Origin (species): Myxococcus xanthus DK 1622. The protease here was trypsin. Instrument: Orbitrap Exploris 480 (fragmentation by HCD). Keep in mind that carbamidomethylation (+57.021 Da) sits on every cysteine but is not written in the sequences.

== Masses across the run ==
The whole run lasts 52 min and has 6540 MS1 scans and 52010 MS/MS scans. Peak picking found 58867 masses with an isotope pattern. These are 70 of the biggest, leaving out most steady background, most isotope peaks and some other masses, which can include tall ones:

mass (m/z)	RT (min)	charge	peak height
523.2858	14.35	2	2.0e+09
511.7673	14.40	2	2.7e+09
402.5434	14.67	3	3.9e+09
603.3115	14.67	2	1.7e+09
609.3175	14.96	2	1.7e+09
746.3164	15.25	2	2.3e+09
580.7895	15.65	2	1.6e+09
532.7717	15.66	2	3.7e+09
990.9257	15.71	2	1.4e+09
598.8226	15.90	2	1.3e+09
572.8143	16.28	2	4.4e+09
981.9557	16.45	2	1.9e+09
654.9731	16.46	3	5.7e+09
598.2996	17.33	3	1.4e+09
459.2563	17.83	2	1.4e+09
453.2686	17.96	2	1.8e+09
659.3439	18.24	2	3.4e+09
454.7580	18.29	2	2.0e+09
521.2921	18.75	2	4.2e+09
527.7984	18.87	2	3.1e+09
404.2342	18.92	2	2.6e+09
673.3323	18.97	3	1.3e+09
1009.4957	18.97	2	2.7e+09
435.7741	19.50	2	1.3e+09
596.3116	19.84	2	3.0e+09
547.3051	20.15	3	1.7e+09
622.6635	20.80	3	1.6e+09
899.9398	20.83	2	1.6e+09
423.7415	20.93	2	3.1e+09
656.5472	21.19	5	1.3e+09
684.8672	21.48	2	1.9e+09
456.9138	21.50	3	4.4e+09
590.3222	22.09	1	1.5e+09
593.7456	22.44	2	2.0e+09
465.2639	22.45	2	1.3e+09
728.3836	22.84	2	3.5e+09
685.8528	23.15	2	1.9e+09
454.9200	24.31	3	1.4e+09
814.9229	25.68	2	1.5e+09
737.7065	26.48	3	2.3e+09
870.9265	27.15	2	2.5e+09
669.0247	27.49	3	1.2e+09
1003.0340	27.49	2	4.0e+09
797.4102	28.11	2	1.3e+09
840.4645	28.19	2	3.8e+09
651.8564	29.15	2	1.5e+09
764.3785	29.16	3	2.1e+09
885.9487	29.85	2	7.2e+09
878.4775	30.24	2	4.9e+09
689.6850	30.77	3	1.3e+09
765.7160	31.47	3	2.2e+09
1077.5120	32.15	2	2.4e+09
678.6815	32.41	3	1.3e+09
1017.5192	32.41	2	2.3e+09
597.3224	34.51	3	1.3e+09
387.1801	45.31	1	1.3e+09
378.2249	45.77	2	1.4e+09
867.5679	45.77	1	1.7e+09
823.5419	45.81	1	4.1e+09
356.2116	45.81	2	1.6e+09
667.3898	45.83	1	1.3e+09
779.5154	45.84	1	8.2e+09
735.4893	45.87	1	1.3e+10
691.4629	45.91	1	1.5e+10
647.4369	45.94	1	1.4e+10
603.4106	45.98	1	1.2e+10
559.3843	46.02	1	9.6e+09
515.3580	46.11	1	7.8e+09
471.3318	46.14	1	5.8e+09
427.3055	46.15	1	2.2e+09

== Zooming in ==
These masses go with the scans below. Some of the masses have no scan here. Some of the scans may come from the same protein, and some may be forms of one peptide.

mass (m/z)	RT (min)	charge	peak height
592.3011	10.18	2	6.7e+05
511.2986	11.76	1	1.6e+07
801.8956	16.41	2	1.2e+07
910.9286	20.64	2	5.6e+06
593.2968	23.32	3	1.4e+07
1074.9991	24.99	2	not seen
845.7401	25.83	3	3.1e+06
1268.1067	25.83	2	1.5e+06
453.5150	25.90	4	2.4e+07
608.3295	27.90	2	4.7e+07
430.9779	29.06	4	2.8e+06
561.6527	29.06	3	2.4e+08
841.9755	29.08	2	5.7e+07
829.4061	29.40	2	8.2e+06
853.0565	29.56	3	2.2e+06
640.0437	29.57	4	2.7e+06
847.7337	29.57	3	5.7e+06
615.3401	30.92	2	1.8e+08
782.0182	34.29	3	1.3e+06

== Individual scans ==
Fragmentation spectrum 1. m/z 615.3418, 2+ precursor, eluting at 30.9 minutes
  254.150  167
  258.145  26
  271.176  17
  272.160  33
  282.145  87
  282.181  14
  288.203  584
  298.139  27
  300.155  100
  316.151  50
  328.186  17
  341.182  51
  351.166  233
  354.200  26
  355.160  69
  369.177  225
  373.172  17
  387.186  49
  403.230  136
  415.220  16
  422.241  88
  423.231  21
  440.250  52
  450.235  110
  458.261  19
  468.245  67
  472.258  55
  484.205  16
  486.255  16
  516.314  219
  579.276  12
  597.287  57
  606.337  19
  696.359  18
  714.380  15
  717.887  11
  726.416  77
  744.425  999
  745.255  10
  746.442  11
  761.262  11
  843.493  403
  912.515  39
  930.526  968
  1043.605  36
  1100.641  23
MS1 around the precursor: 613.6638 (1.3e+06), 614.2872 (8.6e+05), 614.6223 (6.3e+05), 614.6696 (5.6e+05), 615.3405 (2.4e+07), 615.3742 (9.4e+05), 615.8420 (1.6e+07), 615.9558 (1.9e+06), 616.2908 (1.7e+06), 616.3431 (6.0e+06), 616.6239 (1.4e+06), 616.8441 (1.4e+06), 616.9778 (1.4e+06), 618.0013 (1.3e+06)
Fragment ions: y6 (744.425) | y8 (930.526) | y2 (288.203) | y7 (843.493) | b4-H2O (369.177) | y4 (516.314) | y3 (403.230) | b3 (300.155) | b3-H2O (282.145) | y6-H2O (726.416) | b5-H2O (468.245) | b6-H2O (597.287) | internal SVE (316.151) | b4 (387.186) | y8-H2O (912.515) | y9 (1043.605) | a3 (272.160) | internal SVE-H2O (298.139) | internal GIS (258.145) | p-H2O^2 (606.337) | a5 (458.261) | b7-H2O (696.359) | y2-NH3 (271.176) | internal VEV (328.186) | b5 (486.255) | internal SVEV (415.220)
Likeliest peptide: EGISVEVLDLR
Reliability: 0.99

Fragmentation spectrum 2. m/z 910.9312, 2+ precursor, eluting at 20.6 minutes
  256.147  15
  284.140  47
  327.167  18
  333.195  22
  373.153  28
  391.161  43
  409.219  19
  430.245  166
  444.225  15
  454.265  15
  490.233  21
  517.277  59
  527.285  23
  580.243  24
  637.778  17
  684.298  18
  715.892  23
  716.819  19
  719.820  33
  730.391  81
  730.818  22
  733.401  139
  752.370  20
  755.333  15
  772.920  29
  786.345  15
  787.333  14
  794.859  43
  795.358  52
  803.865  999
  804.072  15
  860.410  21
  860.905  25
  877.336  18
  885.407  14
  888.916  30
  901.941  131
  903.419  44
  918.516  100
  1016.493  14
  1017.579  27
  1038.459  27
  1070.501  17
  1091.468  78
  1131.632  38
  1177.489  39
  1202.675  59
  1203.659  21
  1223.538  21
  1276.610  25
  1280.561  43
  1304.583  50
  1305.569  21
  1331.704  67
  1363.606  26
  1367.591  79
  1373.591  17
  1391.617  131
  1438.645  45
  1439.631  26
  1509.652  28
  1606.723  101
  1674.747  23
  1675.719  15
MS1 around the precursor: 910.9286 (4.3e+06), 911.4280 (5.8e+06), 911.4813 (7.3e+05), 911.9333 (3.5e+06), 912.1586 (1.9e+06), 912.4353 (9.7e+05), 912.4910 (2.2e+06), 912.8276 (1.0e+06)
Fragment ions: b13 (1391.617) | y5 (527.285) | b16 (1674.747) | b13-H2O (1373.591) | y10 (1070.501)
Likeliest peptide: MSYAANLENATQPDAPK
Reliability: 0.35

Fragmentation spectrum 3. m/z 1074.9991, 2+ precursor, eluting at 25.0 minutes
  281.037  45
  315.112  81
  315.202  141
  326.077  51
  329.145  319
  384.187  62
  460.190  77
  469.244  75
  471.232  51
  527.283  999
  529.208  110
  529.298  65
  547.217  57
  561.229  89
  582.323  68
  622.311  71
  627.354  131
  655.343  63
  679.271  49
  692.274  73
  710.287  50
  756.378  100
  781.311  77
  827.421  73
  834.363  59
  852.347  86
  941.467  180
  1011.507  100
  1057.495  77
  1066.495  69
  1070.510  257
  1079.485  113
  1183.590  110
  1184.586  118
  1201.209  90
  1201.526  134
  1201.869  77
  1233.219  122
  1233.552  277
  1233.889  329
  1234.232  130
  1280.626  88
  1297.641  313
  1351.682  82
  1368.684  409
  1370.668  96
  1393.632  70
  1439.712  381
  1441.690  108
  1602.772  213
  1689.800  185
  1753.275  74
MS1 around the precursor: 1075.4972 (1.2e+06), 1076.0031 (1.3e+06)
Fragment ions: y5 (527.283) | y13 (1368.684) | y14 (1439.712) | b3 (329.145) | y12 (1297.641) | y10 (1070.510) | y15 (1602.772) | y16 (1689.800) | y9 (941.467) | y3 (315.202) | y11 13C (1184.586) | b10 (1079.485) | b5-H2O (529.208) | y11 (1183.590) | y7 (756.378) | y12-NH3 (1280.626) | b8 (852.347) | b7 (781.311) | b4 (460.190) | b6-H2O (692.274) | y8 (827.421) | b13 (1393.632) | p-NH3^2 (1066.495) | y6 (655.343) | b5 (547.217) | b6 (710.287)
Likeliest peptide: DVNMSYAANLENATQPDAPK
Reliability: 0.99

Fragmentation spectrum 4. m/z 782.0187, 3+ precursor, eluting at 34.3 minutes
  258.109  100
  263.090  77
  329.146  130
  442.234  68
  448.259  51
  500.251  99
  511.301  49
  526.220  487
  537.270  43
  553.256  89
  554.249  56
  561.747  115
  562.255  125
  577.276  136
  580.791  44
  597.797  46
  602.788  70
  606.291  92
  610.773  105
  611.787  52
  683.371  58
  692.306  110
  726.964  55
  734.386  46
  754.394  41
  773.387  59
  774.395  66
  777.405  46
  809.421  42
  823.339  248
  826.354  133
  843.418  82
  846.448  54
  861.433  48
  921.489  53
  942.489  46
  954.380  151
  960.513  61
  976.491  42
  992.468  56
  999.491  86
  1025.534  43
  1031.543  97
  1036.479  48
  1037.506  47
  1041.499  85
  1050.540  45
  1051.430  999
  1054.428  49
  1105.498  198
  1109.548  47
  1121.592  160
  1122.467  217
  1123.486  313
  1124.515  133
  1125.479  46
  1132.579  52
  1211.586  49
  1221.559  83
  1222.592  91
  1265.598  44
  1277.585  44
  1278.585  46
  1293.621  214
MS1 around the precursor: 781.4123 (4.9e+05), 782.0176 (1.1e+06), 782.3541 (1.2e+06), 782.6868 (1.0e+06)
Fragment ions: y8 (1051.430) | y8^2 (526.220) | y6 (823.339) | y9 (1122.467) | b12 (1293.621) | b10-H2O (1105.498) | y7 (954.380) | y4 (577.276) | b7 (826.354) | b10^2 (562.255) | y9^2 (561.747) | y5 (692.306) | b11 (1222.592) | b10-H2O^2 (553.256) | y18^2 (1041.499) | y10 (1221.559) | b2 (263.090) | b11-H2O^2 (602.788) | b11^2 (611.787) | b9 (1036.479)
Likeliest peptide: MMPTHPMPLSVAPMMDWTDR
Reliability: 0.99

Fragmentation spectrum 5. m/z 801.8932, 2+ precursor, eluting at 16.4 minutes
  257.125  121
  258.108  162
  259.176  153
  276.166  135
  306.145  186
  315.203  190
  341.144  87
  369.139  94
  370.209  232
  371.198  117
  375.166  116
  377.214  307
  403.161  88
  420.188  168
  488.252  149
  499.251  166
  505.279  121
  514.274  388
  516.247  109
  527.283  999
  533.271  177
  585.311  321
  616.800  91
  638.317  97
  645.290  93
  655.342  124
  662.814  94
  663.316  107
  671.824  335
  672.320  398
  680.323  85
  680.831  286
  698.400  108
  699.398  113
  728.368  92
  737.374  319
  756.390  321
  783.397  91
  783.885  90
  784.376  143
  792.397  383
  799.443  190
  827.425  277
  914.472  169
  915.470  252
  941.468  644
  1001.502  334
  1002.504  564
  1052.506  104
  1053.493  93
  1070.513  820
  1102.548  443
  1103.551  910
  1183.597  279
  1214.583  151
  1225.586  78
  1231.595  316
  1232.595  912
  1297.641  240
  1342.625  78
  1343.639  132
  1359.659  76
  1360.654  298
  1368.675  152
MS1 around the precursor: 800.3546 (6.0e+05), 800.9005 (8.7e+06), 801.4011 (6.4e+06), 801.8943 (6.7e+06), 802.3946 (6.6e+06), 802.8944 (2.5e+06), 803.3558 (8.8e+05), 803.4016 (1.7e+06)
Compared with scan 3, the neutral mass is about 546.21 Da lighter. Shared peaks include scan 3's y6, y7, y8, y9, y10, y11, y12 and y13. Shifted by that mass: scan 3's b10 to 533.271 (b5 here).
Fragment ions: y5 (527.283) | y10 (1070.513) | y9 (941.468) | y7 (756.390) | y11 (1183.597) | y8 (827.425) | y12 (1297.641) | internal AANL (370.209) | y3 (315.203) | b3 (306.145) | b5 (533.271) | b4 (420.188) | y13 (1368.675) | y6 (655.342) | internal AAN (257.125) | a5 (505.279) | b5-NH3 (516.247) | y10-H2O (1052.506) | y6-NH3 (638.317) | y10-NH3 (1053.493) | b6-NH3 (645.290) | b4-NH3 (403.161) | internal QPD (341.144)
Likeliest peptide: YAANLENATQPDAPK
Reliability: 0.99

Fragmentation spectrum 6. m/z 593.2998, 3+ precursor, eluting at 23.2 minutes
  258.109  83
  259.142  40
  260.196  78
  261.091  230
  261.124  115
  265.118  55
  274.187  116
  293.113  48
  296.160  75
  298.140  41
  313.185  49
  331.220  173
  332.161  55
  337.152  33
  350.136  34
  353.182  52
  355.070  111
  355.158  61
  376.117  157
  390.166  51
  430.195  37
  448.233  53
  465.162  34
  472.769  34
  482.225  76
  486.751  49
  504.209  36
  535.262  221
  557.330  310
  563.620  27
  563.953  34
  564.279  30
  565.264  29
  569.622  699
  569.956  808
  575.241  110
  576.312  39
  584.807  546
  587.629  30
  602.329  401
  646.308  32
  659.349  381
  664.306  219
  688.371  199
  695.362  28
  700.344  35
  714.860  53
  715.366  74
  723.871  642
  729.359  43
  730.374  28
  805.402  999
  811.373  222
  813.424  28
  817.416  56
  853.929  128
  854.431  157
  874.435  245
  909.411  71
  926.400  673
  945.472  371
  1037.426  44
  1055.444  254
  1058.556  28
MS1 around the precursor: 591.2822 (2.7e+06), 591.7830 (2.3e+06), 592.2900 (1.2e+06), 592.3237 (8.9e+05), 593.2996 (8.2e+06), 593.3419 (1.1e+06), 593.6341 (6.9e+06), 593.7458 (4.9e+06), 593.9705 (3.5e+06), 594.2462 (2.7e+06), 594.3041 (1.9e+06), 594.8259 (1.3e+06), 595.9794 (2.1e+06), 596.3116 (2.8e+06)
Fragment ions: y13^2 (805.402) | y14^3 13C (569.956) | y14^3 (569.622) | y12^2 (723.871) | y10^2 (602.329) | y11^2 (659.349) | y2 (331.220) | y14^2 13C (854.431) | y14^2 (853.929) | b5 (575.241) | y12-H2O^2 13C (715.366) | b3 (332.161) | y12-H2O^2 (714.860) | internal PYE (390.166) | y4^2 (259.142) | internal PYEN (504.209) | y6-NH3 (700.344) | p-NH3^3 (587.629) | y7-NH3 (813.424)
Likeliest peptide: APYENPYLLAEADRR
Reliability: 0.99
Likely interfering peptide: MEDFESSWR [z=2] - b2 (261.091) | b3 (376.117) | y3 (448.233) | y4 (535.262) | y5 (664.306) | y6 (811.373) | y7 (926.400) | y8 (1055.444)

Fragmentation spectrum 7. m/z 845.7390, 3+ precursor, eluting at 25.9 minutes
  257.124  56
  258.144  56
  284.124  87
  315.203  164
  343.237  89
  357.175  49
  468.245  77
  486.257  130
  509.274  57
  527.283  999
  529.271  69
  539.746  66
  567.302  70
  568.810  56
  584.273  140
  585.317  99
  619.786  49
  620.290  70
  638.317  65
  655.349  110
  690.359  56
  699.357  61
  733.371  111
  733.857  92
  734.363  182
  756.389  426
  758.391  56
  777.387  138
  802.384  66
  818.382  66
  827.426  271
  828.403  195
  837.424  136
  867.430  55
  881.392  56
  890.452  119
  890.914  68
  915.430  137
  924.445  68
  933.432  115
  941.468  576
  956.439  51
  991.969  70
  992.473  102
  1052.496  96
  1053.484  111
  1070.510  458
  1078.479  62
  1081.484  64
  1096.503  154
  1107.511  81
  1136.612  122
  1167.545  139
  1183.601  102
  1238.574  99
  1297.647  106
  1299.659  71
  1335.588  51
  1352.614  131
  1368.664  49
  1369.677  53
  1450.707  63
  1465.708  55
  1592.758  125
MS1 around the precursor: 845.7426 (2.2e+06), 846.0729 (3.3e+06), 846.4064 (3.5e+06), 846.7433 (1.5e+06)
Relative to scan 3, this peptide measures about 386.21 Da heavier. The peaks in common include that scan's y6, y7, y8, y9, y10, y11, y12 and y13. Moved by the same mass: that scan's b5 to 933.432 (b9 here), b6 to 1096.503 (b10 here), b7 to 1167.545 (b11 here), b8 to 1238.574 (b12 here), b10 to 1465.708 (b14 here).
Fragment ions: y5 (527.283) | y9 (941.468) | y10 (1070.510) | y7 (756.389) | y8 (827.426) | b8-H2O (828.403) | y3 (315.203) | b10 (1096.503) | b11 (1167.545) | b9-H2O (915.430) | b13 (1352.614) | b5 (486.257) | b9 (933.432) | y10-NH3 (1053.484) | y6 (655.349) | y12 (1297.647) | y11 (1183.601) | b12 (1238.574) | b6 (585.317) | y10-H2O (1052.496) | internal PDA (284.124) | b5-H2O (468.245) | y9-NH3 (924.445) | y6-NH3 (638.317) | b10-H2O (1078.479) | b7 (699.357) | y5-H2O (509.274) | b3 (258.144) | internal AAN (257.124) | b14 (1465.708) | y13 13C (1369.677) | b13-NH3 (1335.588) | y13 (1368.664) | internal NLE (357.175)
Likeliest peptide: VTGLDVNM(ox)SYAANLENATQPDAPK
Reliability: 0.99

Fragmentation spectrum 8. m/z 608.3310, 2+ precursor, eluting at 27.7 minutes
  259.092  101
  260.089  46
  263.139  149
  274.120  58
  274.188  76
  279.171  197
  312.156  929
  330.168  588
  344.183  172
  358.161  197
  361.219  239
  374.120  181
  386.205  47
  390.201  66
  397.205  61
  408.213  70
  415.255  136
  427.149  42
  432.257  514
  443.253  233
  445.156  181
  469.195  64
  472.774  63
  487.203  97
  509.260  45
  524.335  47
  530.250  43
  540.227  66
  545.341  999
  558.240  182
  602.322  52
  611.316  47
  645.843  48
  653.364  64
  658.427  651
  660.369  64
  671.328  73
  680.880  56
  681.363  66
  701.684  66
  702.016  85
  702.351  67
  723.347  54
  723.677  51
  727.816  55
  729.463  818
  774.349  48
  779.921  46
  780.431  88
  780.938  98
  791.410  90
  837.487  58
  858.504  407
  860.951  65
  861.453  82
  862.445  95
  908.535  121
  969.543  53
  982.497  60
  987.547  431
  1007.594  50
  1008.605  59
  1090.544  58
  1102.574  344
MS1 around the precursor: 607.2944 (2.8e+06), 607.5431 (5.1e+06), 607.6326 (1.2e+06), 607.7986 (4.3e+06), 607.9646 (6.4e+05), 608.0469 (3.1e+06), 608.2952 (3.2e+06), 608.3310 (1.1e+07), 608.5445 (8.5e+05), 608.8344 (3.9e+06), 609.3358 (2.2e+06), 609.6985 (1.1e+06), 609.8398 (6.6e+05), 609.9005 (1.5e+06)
Fragment ions: y5 (545.341) | y7 (729.463) | y6 (658.427) | a3 (330.168) | y4 (432.257) | y9 (987.547) | y8 (858.504) | y10 (1102.574) | y3 (361.219) | b3 (358.161) | b5 (558.240) | internal DEEA (445.156) | internal DEE (374.120) | internal EE (259.092) | b4 (487.203) | y2 (274.188) | b6 (671.328) | b5-H2O (540.227) | b4-H2O (469.195) | y9-H2O (969.543) | a5 (530.250)
Likeliest peptide: LDEEAILASVR
Reliability: 0.99

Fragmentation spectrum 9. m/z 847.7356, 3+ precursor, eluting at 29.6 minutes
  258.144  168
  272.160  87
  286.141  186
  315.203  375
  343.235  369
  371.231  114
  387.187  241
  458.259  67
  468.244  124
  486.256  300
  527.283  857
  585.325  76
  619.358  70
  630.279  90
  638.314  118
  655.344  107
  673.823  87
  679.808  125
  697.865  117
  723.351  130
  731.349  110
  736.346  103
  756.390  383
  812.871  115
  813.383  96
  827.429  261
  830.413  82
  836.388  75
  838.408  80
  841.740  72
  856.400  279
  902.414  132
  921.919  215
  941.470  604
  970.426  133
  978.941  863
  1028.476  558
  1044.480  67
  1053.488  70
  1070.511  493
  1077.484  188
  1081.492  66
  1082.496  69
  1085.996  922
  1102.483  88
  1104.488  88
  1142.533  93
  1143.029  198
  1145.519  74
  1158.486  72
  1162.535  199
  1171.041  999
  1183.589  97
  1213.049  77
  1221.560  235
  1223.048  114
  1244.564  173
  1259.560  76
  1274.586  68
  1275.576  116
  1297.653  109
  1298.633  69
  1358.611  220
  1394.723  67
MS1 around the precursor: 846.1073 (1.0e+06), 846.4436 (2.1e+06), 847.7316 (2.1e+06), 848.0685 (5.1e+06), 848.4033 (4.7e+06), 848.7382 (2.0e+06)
Fragment ions: no ion series assigned
Likeliest peptide: unidentified

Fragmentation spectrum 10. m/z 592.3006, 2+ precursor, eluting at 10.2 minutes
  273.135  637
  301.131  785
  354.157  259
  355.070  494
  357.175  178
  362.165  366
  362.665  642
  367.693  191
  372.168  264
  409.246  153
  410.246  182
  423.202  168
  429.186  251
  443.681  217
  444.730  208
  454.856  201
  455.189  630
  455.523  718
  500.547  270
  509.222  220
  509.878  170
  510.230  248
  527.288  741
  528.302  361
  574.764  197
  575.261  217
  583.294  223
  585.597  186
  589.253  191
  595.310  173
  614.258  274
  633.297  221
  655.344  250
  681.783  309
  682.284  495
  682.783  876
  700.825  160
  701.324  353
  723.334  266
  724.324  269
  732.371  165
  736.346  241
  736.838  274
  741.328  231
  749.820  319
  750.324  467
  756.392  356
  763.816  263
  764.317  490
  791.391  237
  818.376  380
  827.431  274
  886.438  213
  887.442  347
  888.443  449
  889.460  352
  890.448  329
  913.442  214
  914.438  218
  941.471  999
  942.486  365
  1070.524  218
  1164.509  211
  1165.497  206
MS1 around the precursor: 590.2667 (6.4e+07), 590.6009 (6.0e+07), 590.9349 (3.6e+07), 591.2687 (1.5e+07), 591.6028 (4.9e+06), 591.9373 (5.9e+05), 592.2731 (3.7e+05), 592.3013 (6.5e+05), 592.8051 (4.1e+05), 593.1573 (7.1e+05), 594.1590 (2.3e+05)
Against scan 5, this peptide measures about 419.19 Da lighter. Recurring here: scan 5's y5, y6, y7, y8, y9 and y10.
Fragment ions: y9 (941.471) | y5 (527.288) | y7 (756.392) | y8 (827.431) | y6 (655.344) | p-H2O^2 (583.294) | y10 (1070.524) | b3 (357.175)
Likeliest peptide: LENATQPDAPK
Reliability: 0.99

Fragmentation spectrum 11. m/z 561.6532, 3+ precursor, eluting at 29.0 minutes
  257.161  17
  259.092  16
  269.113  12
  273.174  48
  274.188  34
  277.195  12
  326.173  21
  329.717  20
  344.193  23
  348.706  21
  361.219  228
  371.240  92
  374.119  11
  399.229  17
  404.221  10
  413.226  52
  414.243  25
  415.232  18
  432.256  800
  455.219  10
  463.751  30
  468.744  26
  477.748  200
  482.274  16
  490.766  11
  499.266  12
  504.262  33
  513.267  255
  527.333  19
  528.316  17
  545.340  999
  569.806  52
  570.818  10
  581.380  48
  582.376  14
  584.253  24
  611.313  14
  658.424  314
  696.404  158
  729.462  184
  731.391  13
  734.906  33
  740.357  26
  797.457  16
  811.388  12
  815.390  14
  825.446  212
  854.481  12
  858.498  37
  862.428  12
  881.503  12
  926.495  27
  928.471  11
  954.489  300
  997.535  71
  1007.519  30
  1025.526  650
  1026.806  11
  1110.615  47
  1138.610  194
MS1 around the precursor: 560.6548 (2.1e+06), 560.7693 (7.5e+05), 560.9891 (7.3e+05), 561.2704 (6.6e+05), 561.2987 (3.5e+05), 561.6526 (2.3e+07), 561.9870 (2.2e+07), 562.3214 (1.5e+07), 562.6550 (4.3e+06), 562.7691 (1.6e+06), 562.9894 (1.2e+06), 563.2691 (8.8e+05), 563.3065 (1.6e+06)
Compared with scan 8, this peptide measures about 467.29 Da heavier. Shared peaks include that scan's y2, y3, y4, y5, y6, y7 and y8. Shifted by that mass: scan 8's b3 to 825.446 (b7 here), b4 to 954.489 (b8 here), b5 to 1025.526 (b9 here), b6 to 1138.610 (b10 here).
Fragment ions: y5 (545.340) | y4 (432.256) | b9 (1025.526) | y6 (658.424) | b8 (954.489) | b9^2 (513.267) | y3 (361.219) | b7 (825.446) | b8^2 (477.748) | b10 (1138.610) | y7 (729.462) | b6 (696.404) | b3 (371.240) | a9 (997.535) | b10^2 (569.806) | b7^2 (413.226) | y5^2 (273.174) | b5 (581.380) | a10 (1110.615) | y8 (858.498) | y2 (274.188) | y13^2 (734.906) | b9-H2O^2 (504.262) | b9-H2O (1007.519) | a8 (926.495) | b8-H2O^2 (468.744) | y4-H2O (414.243) | internal PLDEE (584.253) | y3-NH3 (344.193) | b6^2 (348.706) | internal PLD (326.173) | y6^2 (329.717) | y5-H2O (527.333) | y4-NH3 (415.232) | y2-NH3 (257.161) | y5-NH3 (528.316) | a7 (797.457) | internal RPLD (482.274) | internal EE (259.092) | internal DEE (374.119) | b7-H2O^2 (404.221)
Likeliest peptide: TLRPLDEEAILASVR
Reliability: 0.99

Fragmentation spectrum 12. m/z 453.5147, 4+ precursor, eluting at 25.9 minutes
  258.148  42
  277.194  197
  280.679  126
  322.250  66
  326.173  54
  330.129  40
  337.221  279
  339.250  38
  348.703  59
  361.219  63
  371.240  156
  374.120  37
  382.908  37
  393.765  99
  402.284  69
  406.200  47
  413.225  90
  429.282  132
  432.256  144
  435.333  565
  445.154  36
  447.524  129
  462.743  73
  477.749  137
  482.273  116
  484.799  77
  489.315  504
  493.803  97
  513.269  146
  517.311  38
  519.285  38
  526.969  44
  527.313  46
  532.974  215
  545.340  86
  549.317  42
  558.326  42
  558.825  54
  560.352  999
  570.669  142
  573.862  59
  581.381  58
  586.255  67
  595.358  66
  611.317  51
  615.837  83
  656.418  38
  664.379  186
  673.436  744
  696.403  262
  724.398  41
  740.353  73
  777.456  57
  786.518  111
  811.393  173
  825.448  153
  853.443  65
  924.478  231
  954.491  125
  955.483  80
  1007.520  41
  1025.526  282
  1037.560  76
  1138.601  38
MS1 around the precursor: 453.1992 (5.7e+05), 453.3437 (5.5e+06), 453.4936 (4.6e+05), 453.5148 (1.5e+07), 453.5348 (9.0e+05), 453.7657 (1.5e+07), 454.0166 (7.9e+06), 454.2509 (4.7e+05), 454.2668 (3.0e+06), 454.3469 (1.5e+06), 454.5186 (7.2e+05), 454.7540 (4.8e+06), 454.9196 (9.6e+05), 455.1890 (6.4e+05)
Against scan 11, this peptide measures about 128.09 Da heavier. Shared peaks include scan 11's b6^2, b7, b7^2, b8, b8^2, b9, b9^2 and b10. Shifted by that mass, divided by the ion's charge: that scan's y2 to 402.284 (y3 here), y3 to 489.315 (y4 here), y4 to 560.352 (y5 here), y5 to 673.436 (y6 here), y5^2 to 337.221 (y6^2 here).
Fragment ions: y5 (560.352) | y6 (673.436) | y4 (489.315) | b9 (1025.526) | y6^2 (337.221) | b6 (696.403) | y14^3 (532.974) | b3 (371.240) | b7 (825.448) | b9^2 (513.269) | y15^3 (570.669) | b8^2 (477.749) | y8^2 (429.282) | y5^2 (280.679) | b8 (954.491) | internal RPLD (482.273) | y7 (786.518) | y7^2 (393.765) | y9^2 (493.803) | b7^2 (413.225) | y11^2 (615.837) | y9-H2O^2 (484.799) | y3 (402.284) | b6^2 (348.703) | b5 (581.381) | y10^2 13C (558.825) | internal PLD (326.173) | y10^2 (558.326) | y10-H2O^2 (549.317) | b9-H2O (1007.520) | internal EEA (330.129) | b10 (1138.601) | internal DEE (374.120) | internal DEEA (445.154)
Likeliest peptide: TLRPLDEEAILASVRK
Reliability: 0.99

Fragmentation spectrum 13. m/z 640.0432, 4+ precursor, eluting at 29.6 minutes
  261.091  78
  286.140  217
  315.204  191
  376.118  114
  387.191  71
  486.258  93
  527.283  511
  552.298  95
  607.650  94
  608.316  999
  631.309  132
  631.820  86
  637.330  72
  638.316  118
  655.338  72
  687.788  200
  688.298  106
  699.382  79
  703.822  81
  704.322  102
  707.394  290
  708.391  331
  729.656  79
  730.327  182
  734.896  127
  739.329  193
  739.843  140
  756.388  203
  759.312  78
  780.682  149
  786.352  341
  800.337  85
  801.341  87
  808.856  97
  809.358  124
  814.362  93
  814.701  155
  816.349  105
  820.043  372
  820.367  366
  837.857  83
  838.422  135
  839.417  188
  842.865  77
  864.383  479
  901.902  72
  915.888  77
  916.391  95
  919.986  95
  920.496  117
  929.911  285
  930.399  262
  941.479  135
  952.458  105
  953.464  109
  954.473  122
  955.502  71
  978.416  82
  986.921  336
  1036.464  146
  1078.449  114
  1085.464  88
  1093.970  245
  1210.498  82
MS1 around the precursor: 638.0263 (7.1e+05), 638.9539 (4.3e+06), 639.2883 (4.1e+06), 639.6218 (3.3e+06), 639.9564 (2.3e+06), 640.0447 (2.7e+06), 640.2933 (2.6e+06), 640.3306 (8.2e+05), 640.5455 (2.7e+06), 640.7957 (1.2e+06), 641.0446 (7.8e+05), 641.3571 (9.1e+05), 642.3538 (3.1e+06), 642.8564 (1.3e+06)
Relative to scan 7, the neutral mass is about 21.95 Da heavier. The peaks in common include scan 7's b5, y3, y5, y6, y7 and y9.
Fragment ions: y5 (527.283) | y16^2 (864.383) | y18^2 (986.921) | y17^2 (929.911) | y20^2 (1093.970) | internal GLD (286.140) | y7 (756.388) | y14^2 (739.329) | y3 (315.204) | y14-H2O^2 (730.327) | y19^2 (1036.464) | y9 (941.479) | y6-NH3 (638.316) | y13^2 13C (704.322) | b5 (486.258) | y20-NH3^2 (1085.464) | y18-NH3^2 (978.416) | y13^2 (703.822) | y6 (655.338) | y6-H2O (637.330) | internal TGLD (387.191)
Likeliest peptide: VTGLDVNMSYAANLENATQPDAPK plus a calcium ion in place of two protons (+37.947 Da), site not determined
Reliability: 0.90

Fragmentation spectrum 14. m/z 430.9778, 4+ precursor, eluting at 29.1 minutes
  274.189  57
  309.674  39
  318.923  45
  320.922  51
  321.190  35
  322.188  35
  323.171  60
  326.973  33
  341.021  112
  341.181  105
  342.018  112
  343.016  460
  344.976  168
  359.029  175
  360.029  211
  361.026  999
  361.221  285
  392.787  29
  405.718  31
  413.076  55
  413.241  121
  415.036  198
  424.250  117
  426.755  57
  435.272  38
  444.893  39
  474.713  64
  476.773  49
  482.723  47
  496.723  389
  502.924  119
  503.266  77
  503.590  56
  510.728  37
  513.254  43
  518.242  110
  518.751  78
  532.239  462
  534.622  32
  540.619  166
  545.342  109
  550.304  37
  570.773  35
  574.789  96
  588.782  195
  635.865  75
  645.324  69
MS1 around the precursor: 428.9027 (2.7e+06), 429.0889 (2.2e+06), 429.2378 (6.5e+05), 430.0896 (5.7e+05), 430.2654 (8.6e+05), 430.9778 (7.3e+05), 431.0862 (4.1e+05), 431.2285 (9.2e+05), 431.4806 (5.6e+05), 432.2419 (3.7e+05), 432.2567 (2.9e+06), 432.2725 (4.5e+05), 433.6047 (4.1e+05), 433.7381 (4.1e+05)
Compared with scan 11, this peptide measures about 37.94 Da heavier. Shared peaks include that scan's y2, y3 and y5. Shifted by that mass, divided by the ion's charge: that scan's b8^2 to 496.723, b9^2 to 532.239, b10^2 to 588.782.
Fragment ions: b9^2 (532.239) | b8^2 (496.723) | y3 (361.221) | b10^2 (588.782) | y14^3 (540.619) | y13^3 (502.924) | y5 (545.342) | b11^2 (645.324) | y2 (274.189) | y9^2 (513.254) | y10^2 (570.773) | y14^4 (405.718)
Likeliest peptide: TLRPLDEEAILASVR and a calcium ion in place of two protons (+37.947 Da), position not fixed by the fragments
Reliability: 0.90

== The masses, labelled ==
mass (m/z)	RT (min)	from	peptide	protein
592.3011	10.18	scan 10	LENATQPDAPK	pdhB
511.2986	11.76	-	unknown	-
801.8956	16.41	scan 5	YAANLENATQPDAPK	pdhB
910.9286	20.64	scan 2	MSYAANLENATQPDAPK (only a guess)	pdhB, if the peptide is right
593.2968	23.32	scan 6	APYENPYLLAEADRR	dusA
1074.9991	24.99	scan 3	DVNMSYAANLENATQPDAPK	pdhB
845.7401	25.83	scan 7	VTGLDVNM(ox)SYAANLENATQPDAPK	pdhB
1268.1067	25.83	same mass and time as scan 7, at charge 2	VTGLDVNM(ox)SYAANLENATQPDAPK	pdhB
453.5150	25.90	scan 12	TLRPLDEEAILASVRK	pdhB
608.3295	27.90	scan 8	LDEEAILASVR	pdhB
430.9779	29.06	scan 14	TLRPLDEEAILASVR + a calcium ion in place of two protons (+37.947 Da) (site open)	pdhB
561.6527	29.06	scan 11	TLRPLDEEAILASVR	pdhB
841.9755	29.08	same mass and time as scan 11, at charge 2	TLRPLDEEAILASVR	pdhB
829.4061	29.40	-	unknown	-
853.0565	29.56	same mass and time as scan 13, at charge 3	VTGLDVNMSYAANLENATQPDAPK, carrying a calcium ion in place of two protons (+37.947 Da) at an undetermined site	pdhB
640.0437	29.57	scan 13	VTGLDVNMSYAANLENATQPDAPK, carrying a calcium ion in place of two protons (+37.947 Da) at an undetermined site	pdhB
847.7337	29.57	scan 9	unknown	-
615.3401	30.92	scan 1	EGISVEVLDLR	pdhB
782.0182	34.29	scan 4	MMPTHPMPLSVAPMMDWTDR	dusA

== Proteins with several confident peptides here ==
- Scans 1, 3, 5, 7, 8, 10, 11, 12, 13 and 14: 8 peptides of Pyruvate dehydrogenase complex, E1 component, pyruvate dehydrogenase, beta subunit (pdhB, Q1D8Y7). These scans cover residues 226-252 and 291-314 of its 328 residues. Scan 2 may belong here too.
- Scans 4 and 6: 2 peptides of tRNA-dihydrouridine(20/20a) synthase (dusA, Q1DA19). These scans cover residues 1-20 and 231-245 of its 332 residues.